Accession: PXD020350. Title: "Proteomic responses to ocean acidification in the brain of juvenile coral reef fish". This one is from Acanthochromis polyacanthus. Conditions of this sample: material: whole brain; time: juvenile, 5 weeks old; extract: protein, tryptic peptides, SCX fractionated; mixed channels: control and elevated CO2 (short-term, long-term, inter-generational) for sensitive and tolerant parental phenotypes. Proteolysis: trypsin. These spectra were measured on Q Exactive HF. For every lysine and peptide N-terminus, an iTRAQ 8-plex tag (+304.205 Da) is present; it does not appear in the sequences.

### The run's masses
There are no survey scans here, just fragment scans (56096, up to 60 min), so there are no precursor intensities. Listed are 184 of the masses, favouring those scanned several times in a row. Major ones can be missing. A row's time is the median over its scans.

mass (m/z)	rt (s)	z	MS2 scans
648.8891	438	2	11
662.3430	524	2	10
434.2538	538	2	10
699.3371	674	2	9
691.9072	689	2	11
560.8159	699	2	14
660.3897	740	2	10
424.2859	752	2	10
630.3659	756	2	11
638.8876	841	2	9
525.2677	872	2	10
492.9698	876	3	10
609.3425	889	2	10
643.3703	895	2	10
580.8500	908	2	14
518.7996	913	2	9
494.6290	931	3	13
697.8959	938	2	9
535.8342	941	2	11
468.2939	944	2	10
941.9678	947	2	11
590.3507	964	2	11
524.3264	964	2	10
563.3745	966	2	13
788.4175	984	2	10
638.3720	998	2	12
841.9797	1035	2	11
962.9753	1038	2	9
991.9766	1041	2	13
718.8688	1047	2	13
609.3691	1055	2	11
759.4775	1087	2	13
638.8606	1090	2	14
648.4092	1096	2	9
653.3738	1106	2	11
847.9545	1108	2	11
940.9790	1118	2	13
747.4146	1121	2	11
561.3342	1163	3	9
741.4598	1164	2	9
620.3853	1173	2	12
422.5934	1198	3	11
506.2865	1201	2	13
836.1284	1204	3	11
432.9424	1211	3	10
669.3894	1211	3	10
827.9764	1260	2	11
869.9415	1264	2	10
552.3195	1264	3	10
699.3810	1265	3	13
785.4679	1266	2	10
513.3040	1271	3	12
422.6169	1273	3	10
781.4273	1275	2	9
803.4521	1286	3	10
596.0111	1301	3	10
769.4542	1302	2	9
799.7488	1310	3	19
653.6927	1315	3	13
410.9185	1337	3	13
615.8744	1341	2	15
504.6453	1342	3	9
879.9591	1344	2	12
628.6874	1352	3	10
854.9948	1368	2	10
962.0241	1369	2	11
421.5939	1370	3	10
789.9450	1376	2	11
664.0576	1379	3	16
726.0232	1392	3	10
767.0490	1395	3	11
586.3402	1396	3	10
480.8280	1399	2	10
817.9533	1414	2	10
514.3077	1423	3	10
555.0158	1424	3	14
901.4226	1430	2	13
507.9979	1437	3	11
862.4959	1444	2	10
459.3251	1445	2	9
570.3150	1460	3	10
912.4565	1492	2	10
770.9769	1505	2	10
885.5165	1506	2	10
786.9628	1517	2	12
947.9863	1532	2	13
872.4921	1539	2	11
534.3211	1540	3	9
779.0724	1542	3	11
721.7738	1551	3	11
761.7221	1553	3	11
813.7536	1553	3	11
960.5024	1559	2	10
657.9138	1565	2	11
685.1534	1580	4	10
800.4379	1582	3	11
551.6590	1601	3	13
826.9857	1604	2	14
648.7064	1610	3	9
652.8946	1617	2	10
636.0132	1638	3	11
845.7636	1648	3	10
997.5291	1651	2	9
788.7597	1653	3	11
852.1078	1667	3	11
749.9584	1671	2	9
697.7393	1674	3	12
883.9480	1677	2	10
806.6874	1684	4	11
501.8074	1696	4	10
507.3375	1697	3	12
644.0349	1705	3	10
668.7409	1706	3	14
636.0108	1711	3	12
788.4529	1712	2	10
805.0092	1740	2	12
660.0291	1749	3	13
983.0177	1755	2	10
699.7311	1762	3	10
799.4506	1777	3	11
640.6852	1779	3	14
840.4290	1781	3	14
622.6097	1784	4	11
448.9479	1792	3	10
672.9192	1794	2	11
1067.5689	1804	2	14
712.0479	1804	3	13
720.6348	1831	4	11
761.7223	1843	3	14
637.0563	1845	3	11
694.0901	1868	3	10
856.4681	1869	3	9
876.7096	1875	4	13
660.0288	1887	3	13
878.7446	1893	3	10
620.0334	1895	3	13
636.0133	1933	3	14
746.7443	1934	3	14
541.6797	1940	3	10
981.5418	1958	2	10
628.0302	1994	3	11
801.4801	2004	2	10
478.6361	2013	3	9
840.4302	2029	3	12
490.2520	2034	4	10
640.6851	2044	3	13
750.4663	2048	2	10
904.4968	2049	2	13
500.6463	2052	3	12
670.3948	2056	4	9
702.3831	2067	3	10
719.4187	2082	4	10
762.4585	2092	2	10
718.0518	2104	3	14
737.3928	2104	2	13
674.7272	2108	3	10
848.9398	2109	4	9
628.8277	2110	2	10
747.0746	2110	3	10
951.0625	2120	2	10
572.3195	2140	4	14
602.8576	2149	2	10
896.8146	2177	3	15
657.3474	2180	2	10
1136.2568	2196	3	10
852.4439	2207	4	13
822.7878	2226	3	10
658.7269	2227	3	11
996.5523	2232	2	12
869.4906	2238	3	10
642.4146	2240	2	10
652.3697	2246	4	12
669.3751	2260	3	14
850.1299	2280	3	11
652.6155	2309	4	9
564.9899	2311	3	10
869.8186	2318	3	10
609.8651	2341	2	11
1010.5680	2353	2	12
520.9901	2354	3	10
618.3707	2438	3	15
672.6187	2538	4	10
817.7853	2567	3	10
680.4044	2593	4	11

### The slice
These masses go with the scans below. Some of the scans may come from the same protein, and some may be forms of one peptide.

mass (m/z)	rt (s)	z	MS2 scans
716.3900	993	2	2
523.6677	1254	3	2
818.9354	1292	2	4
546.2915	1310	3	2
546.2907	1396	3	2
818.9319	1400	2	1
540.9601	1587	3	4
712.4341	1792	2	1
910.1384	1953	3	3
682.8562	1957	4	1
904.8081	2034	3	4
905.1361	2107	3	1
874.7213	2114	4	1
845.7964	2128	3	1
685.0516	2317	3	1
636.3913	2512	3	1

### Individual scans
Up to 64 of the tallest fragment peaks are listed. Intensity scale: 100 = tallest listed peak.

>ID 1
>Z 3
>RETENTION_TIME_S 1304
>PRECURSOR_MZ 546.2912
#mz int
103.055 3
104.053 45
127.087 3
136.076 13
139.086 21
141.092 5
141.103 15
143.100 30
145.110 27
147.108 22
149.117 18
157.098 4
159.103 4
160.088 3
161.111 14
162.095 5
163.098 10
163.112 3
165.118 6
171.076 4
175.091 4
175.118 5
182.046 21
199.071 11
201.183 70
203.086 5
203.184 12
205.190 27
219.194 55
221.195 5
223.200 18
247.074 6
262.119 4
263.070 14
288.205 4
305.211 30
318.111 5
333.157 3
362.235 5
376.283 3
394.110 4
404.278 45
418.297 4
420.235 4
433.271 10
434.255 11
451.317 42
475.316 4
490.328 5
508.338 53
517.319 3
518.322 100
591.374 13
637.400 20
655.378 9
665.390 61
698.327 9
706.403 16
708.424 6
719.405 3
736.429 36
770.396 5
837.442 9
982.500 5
Candidate: VNFAMDM(+15.99)GK
Est. probability: 99%
Protein: Pyruvate kinase (A0A3Q1FJB1)
Ions assigned:
mz,ion
104.053,imm M
175.091,int. AM-CO
203.086,int. AM
247.074,int. MD
262.119,int. NF
263.070,int. DM(+15.99)
305.211,whole tag
318.111,int. AMD
333.157,int. NFA
376.283,a1
394.110,int. MDM(+15.99)
404.278,b1
451.317,y1
490.328,a2
508.338,y2
518.322,b2
591.374,y3-CH4SO
637.400,a3
655.378,y3
665.390,b3
706.403,y4-CH4SO
719.405,b4-NH3
736.429,b4
770.396,y4
837.442,y5-CH4SO
982.500,b6

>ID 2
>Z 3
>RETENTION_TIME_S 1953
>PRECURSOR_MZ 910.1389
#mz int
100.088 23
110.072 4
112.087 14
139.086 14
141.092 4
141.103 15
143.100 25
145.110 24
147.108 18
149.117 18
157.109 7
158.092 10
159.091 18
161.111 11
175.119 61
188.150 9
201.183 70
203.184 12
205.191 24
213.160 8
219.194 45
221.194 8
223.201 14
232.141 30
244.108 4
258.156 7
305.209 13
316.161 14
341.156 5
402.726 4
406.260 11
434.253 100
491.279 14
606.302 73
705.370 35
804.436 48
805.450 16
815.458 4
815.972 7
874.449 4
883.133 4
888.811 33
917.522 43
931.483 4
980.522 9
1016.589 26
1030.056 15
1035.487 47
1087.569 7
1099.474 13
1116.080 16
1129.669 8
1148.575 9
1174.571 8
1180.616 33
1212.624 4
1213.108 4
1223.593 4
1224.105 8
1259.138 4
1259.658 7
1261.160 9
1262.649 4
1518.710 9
Candidate: EGDVVIVLTGWRPGSGYTNTM(+15.99)R
Est. probability: 90%
Protein: Pyruvate kinase (A0A3Q1FJB1)
Ions assigned:
mz,ion
112.087,imm R-NH3
157.109,y1-H2O
158.092,y1-NH3
159.091,imm W
175.119,y1
213.160,int. VI
244.108,int. GW
258.156,y2-CH4SO
305.209,whole tag
406.260,a1
434.253,b1
491.279,b2
606.302,b3
705.370,b4
804.436,b5
815.458,b12^2+
917.522,b6
1016.589,b7
1035.487,y10-CH4SO
1087.569,b18-H2O^2+
1099.474,y10
1129.669,b8

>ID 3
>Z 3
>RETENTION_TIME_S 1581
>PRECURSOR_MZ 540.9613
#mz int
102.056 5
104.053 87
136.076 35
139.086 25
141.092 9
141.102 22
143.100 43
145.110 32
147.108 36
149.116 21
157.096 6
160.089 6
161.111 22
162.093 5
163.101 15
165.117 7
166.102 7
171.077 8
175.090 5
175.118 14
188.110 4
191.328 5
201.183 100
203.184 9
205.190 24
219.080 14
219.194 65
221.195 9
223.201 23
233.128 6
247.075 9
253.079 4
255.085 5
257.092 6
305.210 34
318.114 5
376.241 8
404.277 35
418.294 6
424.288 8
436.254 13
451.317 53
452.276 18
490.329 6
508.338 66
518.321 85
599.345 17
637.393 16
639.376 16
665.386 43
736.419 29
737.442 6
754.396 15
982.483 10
Compared with scan 1, the neutral mass is about 15.99 Da lighter. The peaks in common include that scan's b1, b2, b3, b4, b6, y1 and y2. Shifted by that mass: scan 1's y3 to 639.376, y4 to 754.396.
Candidate: VNFAMDMGK
Est. probability: 99%
Protein: Pyruvate kinase (A0A3Q1FJB1)
Ions assigned:
mz,ion
104.053,imm M
305.210,whole tag
404.277,b1
451.317,y1
490.329,a2
508.338,y2
518.321,b2
637.393,a3
639.376,y3
665.386,b3
736.419,b4
754.396,y4
982.483,b6

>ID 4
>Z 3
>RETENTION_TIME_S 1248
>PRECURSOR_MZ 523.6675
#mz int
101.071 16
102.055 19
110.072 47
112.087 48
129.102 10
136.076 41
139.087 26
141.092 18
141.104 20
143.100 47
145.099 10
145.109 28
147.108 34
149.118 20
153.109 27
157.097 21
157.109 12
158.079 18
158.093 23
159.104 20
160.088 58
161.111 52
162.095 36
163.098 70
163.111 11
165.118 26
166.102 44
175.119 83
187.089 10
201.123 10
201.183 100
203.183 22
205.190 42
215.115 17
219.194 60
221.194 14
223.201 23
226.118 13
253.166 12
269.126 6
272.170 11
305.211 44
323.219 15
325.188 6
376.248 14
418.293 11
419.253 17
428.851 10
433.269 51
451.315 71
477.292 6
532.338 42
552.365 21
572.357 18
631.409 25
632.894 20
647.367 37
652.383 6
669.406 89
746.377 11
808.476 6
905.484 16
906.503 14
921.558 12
Candidate: QVVIRPGAVLGR
Est. probability: 99%
Protein: Short chain dehydrogenase/reductase family 39U, member 1 (A0A3Q1G2G5)
Ions assigned:
mz,ion
101.071,imm Q
112.087,imm R-NH3
157.109,y1-H2O
158.093,y1-NH3
175.119,y1
215.115,y2-NH3
226.118,int. PGA
305.211,whole tag
325.188,int. PGAV
433.269,b1
532.338,b2
572.357,y6
631.409,b3
652.383,y7-NH3
669.406,y7
808.476,y8-NH3
921.558,y9-NH3

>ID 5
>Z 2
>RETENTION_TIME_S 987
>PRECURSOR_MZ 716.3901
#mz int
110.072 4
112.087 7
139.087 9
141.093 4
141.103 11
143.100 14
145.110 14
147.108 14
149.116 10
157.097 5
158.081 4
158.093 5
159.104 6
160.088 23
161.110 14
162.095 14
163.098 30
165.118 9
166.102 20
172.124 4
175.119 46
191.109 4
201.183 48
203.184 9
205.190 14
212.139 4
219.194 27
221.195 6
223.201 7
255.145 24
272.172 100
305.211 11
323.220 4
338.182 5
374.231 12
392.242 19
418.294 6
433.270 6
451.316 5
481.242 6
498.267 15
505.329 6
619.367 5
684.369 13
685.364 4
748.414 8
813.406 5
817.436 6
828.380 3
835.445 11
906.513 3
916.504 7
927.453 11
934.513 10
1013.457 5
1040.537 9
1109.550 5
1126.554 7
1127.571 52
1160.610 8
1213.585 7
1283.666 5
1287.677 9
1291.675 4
Candidate: SINESVPEPR
Est. probability: 99%
Protein: mannose-1-phosphate guanylyltransferase (A0A3Q1HV11)
Ions assigned:
mz,ion
112.087,imm R-NH3
158.093,y1-NH3
175.119,y1
255.145,y2-NH3
272.172,y2
305.211,whole tag
392.242,b1
481.242,y4-NH3
498.267,y4
505.329,b2
619.367,b3
684.369,y6
748.414,b4
813.406,y7
817.436,b5-H2O
835.445,b5
906.513,a6
916.504,b6-H2O
927.453,y8
934.513,b6
1040.537,y9
1160.610,b8

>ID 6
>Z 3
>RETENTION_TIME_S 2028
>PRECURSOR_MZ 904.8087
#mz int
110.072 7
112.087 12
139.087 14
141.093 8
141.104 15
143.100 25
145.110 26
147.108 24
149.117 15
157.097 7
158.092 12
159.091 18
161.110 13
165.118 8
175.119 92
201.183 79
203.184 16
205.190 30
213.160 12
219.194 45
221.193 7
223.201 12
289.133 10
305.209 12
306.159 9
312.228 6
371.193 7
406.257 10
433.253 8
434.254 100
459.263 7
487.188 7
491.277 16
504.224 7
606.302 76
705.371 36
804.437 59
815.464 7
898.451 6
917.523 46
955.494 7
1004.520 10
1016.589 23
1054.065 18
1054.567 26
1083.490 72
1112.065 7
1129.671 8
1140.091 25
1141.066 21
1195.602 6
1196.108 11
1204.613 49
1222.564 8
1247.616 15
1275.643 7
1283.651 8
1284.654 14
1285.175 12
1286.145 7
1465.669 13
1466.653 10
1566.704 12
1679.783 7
Relative to scan 2, this peptide measures about 15.99 Da lighter. Recurring here: that scan's b3, b4, b5, b6, b7, b8, b12^2+ and y1. Shifted by that mass: that scan's y10 to 1083.490.
Candidate: EGDVVIVLTGWRPGSGYTNTMR
Est. probability: 99%
Protein: Pyruvate kinase (A0A3Q1FJB1)
Ions assigned:
mz,ion
112.087,imm R-NH3
158.092,y1-NH3
159.091,imm W
175.119,y1
213.160,int. VI
289.133,y2-NH3
306.159,y2
312.228,int. VVI
371.193,int. GDVV
406.257,a1
434.254,b1
491.277,b2
504.224,y4-NH3
606.302,b3
705.371,b4
804.437,b5
815.464,b12^2+
898.451,y16^2+
917.523,b6
1004.520,y18^2+
1016.589,b7
1054.065,y19^2+
1054.567,y19^2+ M+1
1083.490,y10
1129.671,b8
1140.091,y21^2+
1195.602,b20-NH3^2+
1196.108,b20-NH3^2+ M+1
1222.564,y11-NH3
1465.669,y13-NH3
1566.704,y14-NH3
1679.783,y15-NH3

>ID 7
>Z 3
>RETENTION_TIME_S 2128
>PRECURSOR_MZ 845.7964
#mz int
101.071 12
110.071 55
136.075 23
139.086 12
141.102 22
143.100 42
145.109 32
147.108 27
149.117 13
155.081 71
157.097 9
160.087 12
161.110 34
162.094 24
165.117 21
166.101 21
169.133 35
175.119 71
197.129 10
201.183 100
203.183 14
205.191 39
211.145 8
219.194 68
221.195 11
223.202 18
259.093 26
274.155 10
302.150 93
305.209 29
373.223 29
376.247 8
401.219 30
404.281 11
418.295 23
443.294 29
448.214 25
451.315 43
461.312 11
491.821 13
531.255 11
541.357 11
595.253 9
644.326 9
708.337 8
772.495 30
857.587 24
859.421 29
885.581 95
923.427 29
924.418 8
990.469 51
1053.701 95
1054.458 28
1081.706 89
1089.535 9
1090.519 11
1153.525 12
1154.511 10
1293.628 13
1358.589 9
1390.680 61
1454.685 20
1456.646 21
Candidate: RPTILPVPGFVMNTLM(+15.99)GSER
Est. probability: 99%
Protein: Short chain dehydrogenase/reductase family 39U, member 1 (A0A3Q1G2G5)
Ions assigned:
mz,ion
175.119,y1
302.150,int. PGF
401.219,int. VPGF
443.294,b5^2+
448.214,y4
461.312,b1
491.821,b6^2+
531.255,y5-CH4SO
541.357,b7^2+
595.253,y5
708.337,y6
772.495,b4
857.587,a5
859.421,y8-CH4SO
885.581,b5
923.427,y8
990.469,y9-CH4SO
1053.701,a7
1054.458,y9
1081.706,b7
1089.535,y10-CH4SO
1153.525,y10
1293.628,y12-CH4SO
1390.680,y13-CH4SO
1454.685,y13

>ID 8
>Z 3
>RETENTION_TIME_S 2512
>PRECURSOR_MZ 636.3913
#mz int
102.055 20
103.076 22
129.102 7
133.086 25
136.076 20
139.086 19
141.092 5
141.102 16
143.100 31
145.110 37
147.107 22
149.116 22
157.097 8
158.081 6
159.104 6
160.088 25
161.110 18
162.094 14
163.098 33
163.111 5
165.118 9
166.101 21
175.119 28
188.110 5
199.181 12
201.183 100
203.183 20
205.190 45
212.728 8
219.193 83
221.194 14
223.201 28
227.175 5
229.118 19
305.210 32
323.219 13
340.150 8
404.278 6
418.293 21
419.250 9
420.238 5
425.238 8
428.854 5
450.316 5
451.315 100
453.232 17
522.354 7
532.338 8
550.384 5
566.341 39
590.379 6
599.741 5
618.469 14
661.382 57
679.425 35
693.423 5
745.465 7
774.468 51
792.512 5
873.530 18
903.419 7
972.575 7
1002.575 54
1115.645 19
Candidate: NIEIVELLLDK
Est. probability: 99%
Protein: Kinase D-interacting substrate 220a (A0A3Q1EY58)
Ions assigned:
mz,ion
102.055,imm E
305.210,whole tag
419.250,b1
451.315,y1
532.338,b2
566.341,y2
661.382,b3
679.425,y3
774.468,b4
792.512,y4
873.530,b5
1002.575,b6
1115.645,b7

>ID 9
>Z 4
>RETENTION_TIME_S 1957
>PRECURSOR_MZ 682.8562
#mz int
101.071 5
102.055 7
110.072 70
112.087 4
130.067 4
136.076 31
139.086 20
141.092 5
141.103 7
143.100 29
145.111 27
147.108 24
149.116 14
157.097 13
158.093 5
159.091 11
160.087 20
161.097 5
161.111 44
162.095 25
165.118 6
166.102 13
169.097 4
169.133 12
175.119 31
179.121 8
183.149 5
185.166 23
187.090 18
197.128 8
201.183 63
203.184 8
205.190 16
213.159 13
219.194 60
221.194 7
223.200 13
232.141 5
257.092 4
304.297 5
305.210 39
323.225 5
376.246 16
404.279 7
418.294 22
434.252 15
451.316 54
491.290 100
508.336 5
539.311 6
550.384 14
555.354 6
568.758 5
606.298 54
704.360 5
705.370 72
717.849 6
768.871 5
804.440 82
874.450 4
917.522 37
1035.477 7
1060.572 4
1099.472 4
Same neutral mass as scan 2, in a different charge state and at about the same time. Recurring here: scan 2's b1, b3, b4, b5, b6, y1 and y10.
Candidate: EGDVVIVLTGWRPGSGYTNTM(+15.99)R
Est. probability: 90%
Protein: Pyruvate kinase (A0A3Q1FJB1)
Ions assigned:
mz,ion
102.055,imm E
112.087,imm R-NH3
136.076,imm Y
158.093,y1-NH3
159.091,imm W
175.119,y1
305.210,whole tag
434.252,b1
606.298,b3
705.370,b4
804.440,b5
917.522,b6
1035.477,y10-CH4SO
1099.472,y10

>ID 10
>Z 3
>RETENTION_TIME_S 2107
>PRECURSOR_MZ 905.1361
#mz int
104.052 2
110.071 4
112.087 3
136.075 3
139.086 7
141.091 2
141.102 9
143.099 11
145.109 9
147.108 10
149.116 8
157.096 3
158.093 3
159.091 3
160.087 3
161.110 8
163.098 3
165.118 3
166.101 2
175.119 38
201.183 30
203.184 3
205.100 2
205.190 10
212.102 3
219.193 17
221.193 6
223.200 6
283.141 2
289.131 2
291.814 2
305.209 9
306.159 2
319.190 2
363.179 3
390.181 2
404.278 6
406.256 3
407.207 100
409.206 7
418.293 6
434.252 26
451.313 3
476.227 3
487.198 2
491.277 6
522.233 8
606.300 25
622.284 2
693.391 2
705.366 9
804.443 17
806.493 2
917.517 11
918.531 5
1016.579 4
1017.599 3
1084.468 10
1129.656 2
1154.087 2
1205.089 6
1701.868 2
Relative to scan 6, this peptide measures about 0.98 Da heavier. Recurring here: that scan's b3, b4, b5, b6, b7, b8, y1 and y2. Shifted by that mass: that scan's y10 to 1084.468.
Candidate: EGDVVIVLTGWRPGSGYTN(+0.98)TMR
Est. probability: 99%
Protein: Pyruvate kinase (A0A3Q1FJB1)
Ions assigned:
mz,ion
104.052,imm M
112.087,imm R-NH3
136.075,imm Y
158.093,y1-NH3
159.091,imm W
175.119,y1
289.131,y2-NH3
305.209,whole tag
306.159,y2
390.181,y3-NH3
406.256,a1
407.207,y3
434.252,b1
491.277,b2
522.233,y4
606.300,b3
705.366,b4
804.443,b5
917.517,b6
1016.579,b7
1084.468,y10
1129.656,b8
1154.087,b19^2+

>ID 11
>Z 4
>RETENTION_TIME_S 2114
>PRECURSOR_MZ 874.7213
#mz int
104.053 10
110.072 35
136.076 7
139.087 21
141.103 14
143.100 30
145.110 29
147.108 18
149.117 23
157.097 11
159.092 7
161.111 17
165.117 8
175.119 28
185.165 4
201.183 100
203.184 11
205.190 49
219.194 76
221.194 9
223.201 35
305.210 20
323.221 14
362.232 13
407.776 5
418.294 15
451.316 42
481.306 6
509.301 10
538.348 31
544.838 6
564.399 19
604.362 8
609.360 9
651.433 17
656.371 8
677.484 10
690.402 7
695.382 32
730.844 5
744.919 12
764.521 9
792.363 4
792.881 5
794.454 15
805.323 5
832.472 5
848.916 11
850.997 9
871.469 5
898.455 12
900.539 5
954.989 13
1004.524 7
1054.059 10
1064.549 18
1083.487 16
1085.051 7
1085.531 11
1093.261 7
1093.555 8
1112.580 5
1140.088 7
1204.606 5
Against scan 6, the neutral mass is about 783.45 Da heavier. Recurring here: that scan's y1, y10, y16^2+, y18^2+, y19^2+ and y21^2+.
Candidate: GFFKEGDVVIVLTGWRPGSGYTNTMR
Est. probability: 99%
Protein: Pyruvate kinase (A0A3Q1FJB1)
Ions assigned:
mz,ion
104.053,imm M
136.076,imm Y
159.092,imm W
175.119,y1
305.210,whole tag
362.232,b1
481.306,a2
509.301,b2
544.838,b4^2+
609.360,b5^2+
656.371,b3
695.382,b7^2+
744.919,b8^2+
792.363,y14^2+
794.454,b9^2+
848.916,y15^2+
850.997,b10^2+
898.455,y16^2+
900.539,b11^2+
954.989,y17^2+
1004.524,y18^2+
1054.059,y19^2+
1083.487,y10
1140.088,y21^2+
1204.606,y22^2+

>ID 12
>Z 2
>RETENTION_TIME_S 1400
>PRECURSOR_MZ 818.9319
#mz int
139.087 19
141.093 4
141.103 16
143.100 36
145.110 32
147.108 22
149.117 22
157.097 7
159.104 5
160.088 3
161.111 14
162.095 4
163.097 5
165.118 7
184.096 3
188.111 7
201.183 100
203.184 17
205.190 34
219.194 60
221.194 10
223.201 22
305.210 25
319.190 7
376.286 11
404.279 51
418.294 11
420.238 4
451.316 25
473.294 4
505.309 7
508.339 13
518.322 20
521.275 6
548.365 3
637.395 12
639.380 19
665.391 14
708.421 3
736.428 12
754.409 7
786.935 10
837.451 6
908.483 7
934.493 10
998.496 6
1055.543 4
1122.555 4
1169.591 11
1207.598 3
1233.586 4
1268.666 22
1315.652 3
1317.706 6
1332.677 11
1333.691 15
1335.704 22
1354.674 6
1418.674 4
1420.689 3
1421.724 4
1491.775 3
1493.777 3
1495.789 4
The same neutral mass as scan 1, at another charge, but 2 min later. A modification may sit on another residue here, which would move the fragments between the two sites. Shared peaks include scan 1's b1, b2, b3, b4, y1 and y2.
Candidate: VNFAM(+15.99)DMGK
Est. probability: 99%
Protein: Pyruvate kinase (A0A3Q1FJB1)
Ions assigned:
mz,ion
305.210,whole tag
376.286,a1
404.279,b1
451.316,y1
508.339,y2
518.322,b2
637.395,a3
639.380,y3
665.391,b3
736.428,b4
754.409,y4
786.935,precursor-CH4SO^2+
908.483,y6-CH4SO
934.493,b6-CH4SO
998.496,b6
1055.543,y7-CH4SO
1122.555,b8-CH4SO
1169.591,y8-CH4SO
1233.586,y8

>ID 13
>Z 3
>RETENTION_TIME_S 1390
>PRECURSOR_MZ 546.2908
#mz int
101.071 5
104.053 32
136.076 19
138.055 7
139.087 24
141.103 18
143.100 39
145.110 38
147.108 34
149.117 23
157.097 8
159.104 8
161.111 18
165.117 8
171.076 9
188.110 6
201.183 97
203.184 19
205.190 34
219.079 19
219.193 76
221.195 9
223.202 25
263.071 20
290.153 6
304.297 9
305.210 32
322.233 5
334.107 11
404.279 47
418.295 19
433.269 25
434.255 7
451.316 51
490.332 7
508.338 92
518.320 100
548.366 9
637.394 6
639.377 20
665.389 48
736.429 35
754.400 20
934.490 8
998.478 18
The same precursor as scan 1. A modification may sit on another residue here, which would move the fragments between the two sites. Shared peaks include that scan's b1, b2, b3, b4, y1 and y2.
Candidate: VNFAM(+15.99)DMGK
Est. probability: 99%
Protein: Pyruvate kinase (A0A3Q1FJB1)
Ions assigned:
mz,ion
104.053,imm M
219.079,int. AM(+15.99)
263.071,int. M(+15.99)D
305.210,whole tag
334.107,int. AM(+15.99)D
404.279,b1
451.316,y1
490.332,a2
508.338,y2
518.320,b2
637.394,a3
639.377,y3
665.389,b3
736.429,b4
754.400,y4
934.490,b6-CH4SO
998.478,b6

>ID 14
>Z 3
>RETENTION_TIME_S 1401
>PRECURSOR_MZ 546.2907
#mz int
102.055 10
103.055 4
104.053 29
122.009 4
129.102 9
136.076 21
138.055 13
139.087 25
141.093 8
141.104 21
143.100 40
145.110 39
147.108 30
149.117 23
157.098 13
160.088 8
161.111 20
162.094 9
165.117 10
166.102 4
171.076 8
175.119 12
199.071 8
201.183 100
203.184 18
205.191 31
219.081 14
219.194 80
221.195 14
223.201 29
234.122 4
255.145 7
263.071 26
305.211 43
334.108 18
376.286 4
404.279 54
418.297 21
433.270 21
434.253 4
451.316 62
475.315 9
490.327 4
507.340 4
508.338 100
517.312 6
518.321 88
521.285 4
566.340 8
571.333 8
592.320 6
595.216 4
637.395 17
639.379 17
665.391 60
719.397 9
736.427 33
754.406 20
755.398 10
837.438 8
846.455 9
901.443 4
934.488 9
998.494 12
Same precursor as scan 13 and at about the same time. Recurring here: scan 13's b2, b3, b4, b6, y1, y2, y3 and y4.
Candidate: VNFAM(+15.99)DMGK
Est. probability: 99%
Protein: Pyruvate kinase (A0A3Q1FJB1)
Ions assigned:
mz,ion
104.053,imm M
305.211,whole tag
334.108,int. AM(+15.99)D
376.286,a1
404.279,b1
451.316,y1
490.327,a2
508.338,y2
518.321,b2
637.395,a3
639.379,y3
665.391,b3
719.397,b4-NH3
736.427,b4
754.406,y4
837.438,y5-CH4SO
901.443,y5
934.488,b6-CH4SO
998.494,b6

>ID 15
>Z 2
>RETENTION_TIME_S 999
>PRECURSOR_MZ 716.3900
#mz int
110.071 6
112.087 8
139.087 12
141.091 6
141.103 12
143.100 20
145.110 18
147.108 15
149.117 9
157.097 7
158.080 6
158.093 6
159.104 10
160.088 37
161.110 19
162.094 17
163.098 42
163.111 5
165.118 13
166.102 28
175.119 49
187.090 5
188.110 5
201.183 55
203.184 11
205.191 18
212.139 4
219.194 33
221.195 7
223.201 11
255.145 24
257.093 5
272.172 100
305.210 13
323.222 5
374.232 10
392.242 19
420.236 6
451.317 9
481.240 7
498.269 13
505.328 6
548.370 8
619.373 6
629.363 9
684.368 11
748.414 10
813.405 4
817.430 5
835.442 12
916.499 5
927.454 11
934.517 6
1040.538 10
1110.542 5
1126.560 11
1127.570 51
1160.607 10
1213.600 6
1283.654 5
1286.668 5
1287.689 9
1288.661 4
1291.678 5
Same precursor as scan 5 and at about the same time. Recurring here: scan 5's b8, y1, y2, y4, y6, y7, y8 and y9.
Candidate: SINESVPEPR
Est. probability: 99%
Protein: mannose-1-phosphate guanylyltransferase (A0A3Q1HV11)
Ions assigned:
mz,ion
112.087,imm R-NH3
158.093,y1-NH3
175.119,y1
255.145,y2-NH3
272.172,y2
305.210,whole tag
392.242,b1
481.240,y4-NH3
498.269,y4
505.328,b2
619.373,b3
684.368,y6
748.414,b4
813.405,y7
817.430,b5-H2O
835.442,b5
916.499,b6-H2O
927.454,y8
934.517,b6
1040.538,y9
1160.607,b8

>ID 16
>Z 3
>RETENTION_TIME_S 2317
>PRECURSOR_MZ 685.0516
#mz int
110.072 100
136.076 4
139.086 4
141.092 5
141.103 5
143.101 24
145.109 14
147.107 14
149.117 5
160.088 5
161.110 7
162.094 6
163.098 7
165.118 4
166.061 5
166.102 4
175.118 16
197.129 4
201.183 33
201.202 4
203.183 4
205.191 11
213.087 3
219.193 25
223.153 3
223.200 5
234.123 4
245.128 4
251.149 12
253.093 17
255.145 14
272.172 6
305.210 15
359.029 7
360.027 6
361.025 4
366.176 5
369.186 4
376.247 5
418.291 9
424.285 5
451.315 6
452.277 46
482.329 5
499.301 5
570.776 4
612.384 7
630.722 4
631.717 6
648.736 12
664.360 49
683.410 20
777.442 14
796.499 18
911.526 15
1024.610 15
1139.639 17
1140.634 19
Candidate: FPDIHDLDLALLNPR
Est. probability: 99%
Protein: Chloride channel protein (A0A3Q1FCB8)
Ions assigned:
mz,ion
110.072,imm H
175.118,y1
213.087,int. PD
223.153,int. IH-CO
251.149,int. IH
253.093,int. HD
255.145,y2-NH3
272.172,y2
305.210,whole tag
366.176,int. DIH
369.186,y3-NH3
424.285,a1
452.277,b1
499.301,y4
612.384,y5
664.360,b3
683.410,y6
777.442,b4
796.499,y7
911.526,y8
1024.610,y9
1139.639,y10
1140.634,y10 M+1

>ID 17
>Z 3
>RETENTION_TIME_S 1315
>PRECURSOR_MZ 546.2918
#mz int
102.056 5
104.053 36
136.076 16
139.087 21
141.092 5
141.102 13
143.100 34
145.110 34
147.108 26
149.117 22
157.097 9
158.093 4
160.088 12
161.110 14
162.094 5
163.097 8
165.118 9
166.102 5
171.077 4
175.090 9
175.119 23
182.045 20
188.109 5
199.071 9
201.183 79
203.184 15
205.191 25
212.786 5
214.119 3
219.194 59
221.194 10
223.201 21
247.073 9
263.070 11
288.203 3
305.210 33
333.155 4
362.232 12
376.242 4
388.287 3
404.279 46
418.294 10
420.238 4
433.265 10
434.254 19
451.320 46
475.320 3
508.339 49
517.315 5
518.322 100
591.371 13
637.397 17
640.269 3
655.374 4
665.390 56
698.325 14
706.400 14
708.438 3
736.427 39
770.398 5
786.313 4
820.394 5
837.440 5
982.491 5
The same precursor as scan 1 and at about the same time. Recurring here: scan 1's b2, b3, b4, b6, y1, y2, y3 and y4.
Candidate: VNFAMDM(+15.99)GK
Est. probability: 99%
Protein: Pyruvate kinase (A0A3Q1FJB1)
Ions assigned:
mz,ion
104.053,imm M
305.210,whole tag
333.155,int. NFA
404.279,b1
451.320,y1
508.339,y2
518.322,b2
591.371,y3-CH4SO
637.397,a3
655.374,y3
665.390,b3
706.400,y4-CH4SO
736.427,b4
770.398,y4
837.440,y5-CH4SO
982.491,b6

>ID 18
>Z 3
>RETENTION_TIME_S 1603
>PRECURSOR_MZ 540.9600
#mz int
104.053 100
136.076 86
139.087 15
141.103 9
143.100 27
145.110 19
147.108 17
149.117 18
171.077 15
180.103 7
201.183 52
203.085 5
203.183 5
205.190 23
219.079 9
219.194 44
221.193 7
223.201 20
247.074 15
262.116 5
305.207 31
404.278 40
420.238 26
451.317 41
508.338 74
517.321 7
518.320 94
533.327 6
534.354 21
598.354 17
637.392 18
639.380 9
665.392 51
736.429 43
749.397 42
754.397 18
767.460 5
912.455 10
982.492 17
Same precursor as scan 3 and at about the same time. Recurring here: scan 3's b2, b3, b4, b6, y1, y2, y3 and y4.
Candidate: VNFAMDMGK
Est. probability: 99%
Protein: Pyruvate kinase (A0A3Q1FJB1)
Ions assigned:
mz,ion
104.053,imm M
203.085,int. AM
219.079,int. MD-CO
247.074,int. MD
262.116,int. NF
404.278,b1
451.317,y1
508.338,y2
518.320,b2
637.392,a3
639.380,y3
665.392,b3
736.429,b4
754.397,y4
982.492,b6

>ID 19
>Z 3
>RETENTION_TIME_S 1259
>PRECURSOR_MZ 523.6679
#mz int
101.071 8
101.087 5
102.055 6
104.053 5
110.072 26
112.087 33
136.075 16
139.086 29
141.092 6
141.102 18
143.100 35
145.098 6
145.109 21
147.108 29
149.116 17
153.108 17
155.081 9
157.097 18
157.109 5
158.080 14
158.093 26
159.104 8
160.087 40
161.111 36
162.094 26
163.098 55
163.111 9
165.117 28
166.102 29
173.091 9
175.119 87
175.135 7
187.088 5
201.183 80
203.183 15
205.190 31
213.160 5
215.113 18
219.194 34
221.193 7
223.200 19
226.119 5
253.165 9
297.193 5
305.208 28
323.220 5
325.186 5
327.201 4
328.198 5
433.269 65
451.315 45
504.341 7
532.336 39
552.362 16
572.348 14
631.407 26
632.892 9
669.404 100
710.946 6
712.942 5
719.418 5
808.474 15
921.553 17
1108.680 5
The same precursor as scan 4 and at about the same time. The peaks in common include that scan's b1, b2, b3, y1, y6 and y7.
Candidate: QVVIRPGAVLGR
Est. probability: 99%
Protein: Short chain dehydrogenase/reductase family 39U, member 1 (A0A3Q1G2G5)
Ions assigned:
mz,ion
101.071,imm Q
112.087,imm R-NH3
157.109,y1-H2O
158.093,y1-NH3
175.119,y1
215.113,y2-NH3
226.119,int. PGA
325.186,int. PGAV
328.198,y3-NH3
433.269,b1
504.341,a2
532.336,b2
572.348,y6
631.407,b3
669.404,y7
808.474,y8-NH3
921.553,y9-NH3
1108.680,b8-NH3

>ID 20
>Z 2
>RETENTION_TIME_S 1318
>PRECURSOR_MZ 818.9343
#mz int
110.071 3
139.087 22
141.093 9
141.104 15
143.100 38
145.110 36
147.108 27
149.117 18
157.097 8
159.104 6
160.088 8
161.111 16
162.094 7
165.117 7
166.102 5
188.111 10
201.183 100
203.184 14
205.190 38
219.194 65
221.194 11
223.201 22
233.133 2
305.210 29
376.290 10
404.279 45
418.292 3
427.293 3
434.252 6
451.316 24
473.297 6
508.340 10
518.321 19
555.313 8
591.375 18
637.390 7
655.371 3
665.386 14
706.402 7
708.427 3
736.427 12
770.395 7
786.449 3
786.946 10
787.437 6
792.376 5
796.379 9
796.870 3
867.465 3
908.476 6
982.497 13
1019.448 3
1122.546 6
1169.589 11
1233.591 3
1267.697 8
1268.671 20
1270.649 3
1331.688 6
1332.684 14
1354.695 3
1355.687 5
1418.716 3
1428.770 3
The same neutral mass as scan 17, in a different charge state and at about the same time. Shared peaks include scan 17's b2, b3, b4, b6, y1, y2, y3 and y4.
Candidate: VNFAMDM(+15.99)GK
Est. probability: 99%
Protein: Pyruvate kinase (A0A3Q1FJB1)
Ions assigned:
mz,ion
305.210,whole tag
376.290,a1
404.279,b1
451.316,y1
508.340,y2
518.321,b2
591.375,y3-CH4SO
637.390,a3
655.371,y3
665.386,b3
706.402,y4-CH4SO
708.427,a4
736.427,b4
770.395,y4
867.465,b5
908.476,y6-CH4SO
982.497,b6
1122.546,b8-CH4SO
1169.589,y8-CH4SO
1233.591,y8

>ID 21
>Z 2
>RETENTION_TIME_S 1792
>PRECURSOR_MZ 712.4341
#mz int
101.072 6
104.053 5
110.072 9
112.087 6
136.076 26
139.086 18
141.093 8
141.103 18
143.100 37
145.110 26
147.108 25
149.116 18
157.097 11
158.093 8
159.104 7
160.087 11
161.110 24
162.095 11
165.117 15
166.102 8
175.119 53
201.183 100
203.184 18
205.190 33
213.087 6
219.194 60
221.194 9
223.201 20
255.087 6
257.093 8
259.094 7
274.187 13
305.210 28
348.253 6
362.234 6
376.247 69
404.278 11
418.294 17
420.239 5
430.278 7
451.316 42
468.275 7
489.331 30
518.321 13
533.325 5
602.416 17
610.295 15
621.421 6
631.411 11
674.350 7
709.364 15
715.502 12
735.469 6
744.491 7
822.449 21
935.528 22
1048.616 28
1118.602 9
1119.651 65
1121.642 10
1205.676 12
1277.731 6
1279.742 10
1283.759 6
Candidate: ALILVGGYGTR
Est. probability: 99%
Protein: mannose-1-phosphate guanylyltransferase (A0A3Q1HV11)
Ions assigned:
mz,ion
112.087,imm R-NH3
136.076,imm Y
158.093,y1-NH3
175.119,y1
348.253,a1
376.247,b1
468.275,y9^2+
489.331,b2
602.416,b3
610.295,y6
709.364,y7
715.502,b4
822.449,y8
935.528,y9
1048.616,y10
Likely interfering peptide: GVGIISEGNETVEDIAAR (3+), giving y4 430.278, b3 518.321, b4 631.411, y6 674.350, b5 744.491

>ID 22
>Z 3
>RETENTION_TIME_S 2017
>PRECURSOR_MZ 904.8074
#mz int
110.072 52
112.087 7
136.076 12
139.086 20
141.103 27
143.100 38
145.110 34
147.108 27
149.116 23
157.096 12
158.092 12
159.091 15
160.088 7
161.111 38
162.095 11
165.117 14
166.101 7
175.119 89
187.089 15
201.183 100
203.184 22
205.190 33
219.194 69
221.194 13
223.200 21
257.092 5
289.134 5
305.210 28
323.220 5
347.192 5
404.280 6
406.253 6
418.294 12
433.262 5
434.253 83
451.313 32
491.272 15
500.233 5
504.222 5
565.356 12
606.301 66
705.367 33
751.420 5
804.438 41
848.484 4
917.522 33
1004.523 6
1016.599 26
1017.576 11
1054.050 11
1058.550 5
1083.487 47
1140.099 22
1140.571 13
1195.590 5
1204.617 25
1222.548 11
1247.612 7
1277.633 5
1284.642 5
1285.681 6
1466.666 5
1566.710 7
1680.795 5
The same precursor as scan 6 and at about the same time. The peaks in common include scan 6's b4, b5, b6, b7, y1, y10, y18^2+ and y19^2+.
Candidate: EGDVVIVLTGWRPGSGYTNTMR
Est. probability: 90%
Protein: Pyruvate kinase (A0A3Q1FJB1)
Ions assigned:
mz,ion
112.087,imm R-NH3
136.076,imm Y
158.092,y1-NH3
159.091,imm W
175.119,y1
289.134,y2-NH3
305.210,whole tag
406.253,a1
434.253,b1
491.272,b2
504.222,y4-NH3
606.301,b3
705.367,b4
804.438,b5
917.522,b6
1004.523,y18^2+
1016.599,b7
1054.050,y19^2+
1083.487,y10
1222.548,y11-NH3
1566.710,y14-NH3

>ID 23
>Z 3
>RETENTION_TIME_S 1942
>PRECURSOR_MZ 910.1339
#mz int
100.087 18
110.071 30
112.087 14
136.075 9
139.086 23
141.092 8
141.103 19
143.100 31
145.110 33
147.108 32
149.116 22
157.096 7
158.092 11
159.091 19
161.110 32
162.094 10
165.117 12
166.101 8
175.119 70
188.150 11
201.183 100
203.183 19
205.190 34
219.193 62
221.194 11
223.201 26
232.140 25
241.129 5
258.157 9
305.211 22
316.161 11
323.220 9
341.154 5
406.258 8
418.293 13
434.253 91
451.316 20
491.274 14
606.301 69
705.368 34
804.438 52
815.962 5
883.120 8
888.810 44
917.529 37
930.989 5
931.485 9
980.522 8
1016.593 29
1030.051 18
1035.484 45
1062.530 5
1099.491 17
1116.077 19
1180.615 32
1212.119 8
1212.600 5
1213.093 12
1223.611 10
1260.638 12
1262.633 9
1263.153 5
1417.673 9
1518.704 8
Same precursor as scan 2 and at about the same time. The peaks in common include that scan's b2, b3, b4, b5, b6, b7, y1 and y10.
Candidate: EGDVVIVLTGWRPGSGYTNTM(+15.99)R
Est. probability: 85%
Competing matches: none of these (15%)
Protein: Pyruvate kinase (A0A3Q1FJB1)
Ions assigned:
mz,ion
112.087,imm R-NH3
136.075,imm Y
158.092,y1-NH3
159.091,imm W
175.119,y1
258.157,y2-CH4SO
305.211,whole tag
406.258,a1
434.253,b1
491.274,b2
606.301,b3
705.368,b4
804.438,b5
917.529,b6
1016.593,b7
1035.484,y10-CH4SO
1099.491,y10

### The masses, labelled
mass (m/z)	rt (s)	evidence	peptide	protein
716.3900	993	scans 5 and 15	SINESVPEPR	mannose-1-phosphate guanylyltransferase (A0A3Q1HV11)
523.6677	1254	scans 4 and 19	QVVIRPGAVLGR	Short chain dehydrogenase/reductase family 39U, member 1 (A0A3Q1G2G5)
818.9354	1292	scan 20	VNFAMDM(+15.99)GK	Pyruvate kinase (A0A3Q1FJB1)
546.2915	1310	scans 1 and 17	VNFAMDM(+15.99)GK	Pyruvate kinase (A0A3Q1FJB1)
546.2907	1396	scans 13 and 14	VNFAM(+15.99)DMGK	Pyruvate kinase (A0A3Q1FJB1)
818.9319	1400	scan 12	VNFAM(+15.99)DMGK	Pyruvate kinase (A0A3Q1FJB1)
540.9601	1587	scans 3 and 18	VNFAMDMGK	Pyruvate kinase (A0A3Q1FJB1)
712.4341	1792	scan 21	ALILVGGYGTR	mannose-1-phosphate guanylyltransferase (A0A3Q1HV11)
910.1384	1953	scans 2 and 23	EGDVVIVLTGWRPGSGYTNTM(+15.99)R	Pyruvate kinase (A0A3Q1FJB1)
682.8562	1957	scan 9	EGDVVIVLTGWRPGSGYTNTM(+15.99)R	Pyruvate kinase (A0A3Q1FJB1)
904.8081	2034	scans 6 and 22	EGDVVIVLTGWRPGSGYTNTMR	Pyruvate kinase (A0A3Q1FJB1)
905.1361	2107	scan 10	EGDVVIVLTGWRPGSGYTN(+0.98)TMR	Pyruvate kinase (A0A3Q1FJB1)
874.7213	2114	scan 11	GFFKEGDVVIVLTGWRPGSGYTNTMR	Pyruvate kinase (A0A3Q1FJB1)
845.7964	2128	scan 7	RPTILPVPGFVMNTLM(+15.99)GSER	Short chain dehydrogenase/reductase family 39U, member 1 (A0A3Q1G2G5)
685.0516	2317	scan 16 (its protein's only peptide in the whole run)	FPDIHDLDLALLNPR	Chloride channel protein (A0A3Q1FCB8) (rests on one peptide)
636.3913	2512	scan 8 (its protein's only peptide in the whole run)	NIEIVELLLDK	Kinase D-interacting substrate 220a (A0A3Q1EY58) (rests on one peptide)

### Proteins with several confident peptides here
- Scans 1, 2, 3, 6, 9, 10, 11, 12, 13, 14, 17, 18, 20, 22 and 23: 3 peptides of Pyruvate kinase (A0A3Q1FJB1). These scans cover residues 491-499 and 502-527 of its 532 residues.
- Scans 4, 7 and 19: 2 peptides of Short chain dehydrogenase/reductase family 39U, member 1 (A0A3Q1G2G5). These scans cover residues 155-166 and 246-265 of its 302 residues.
- Scans 5, 15 and 21: 2 peptides of mannose-1-phosphate guanylyltransferase (A0A3Q1HV11). These scans cover residues 3-13 and 348-357 of its 360 residues.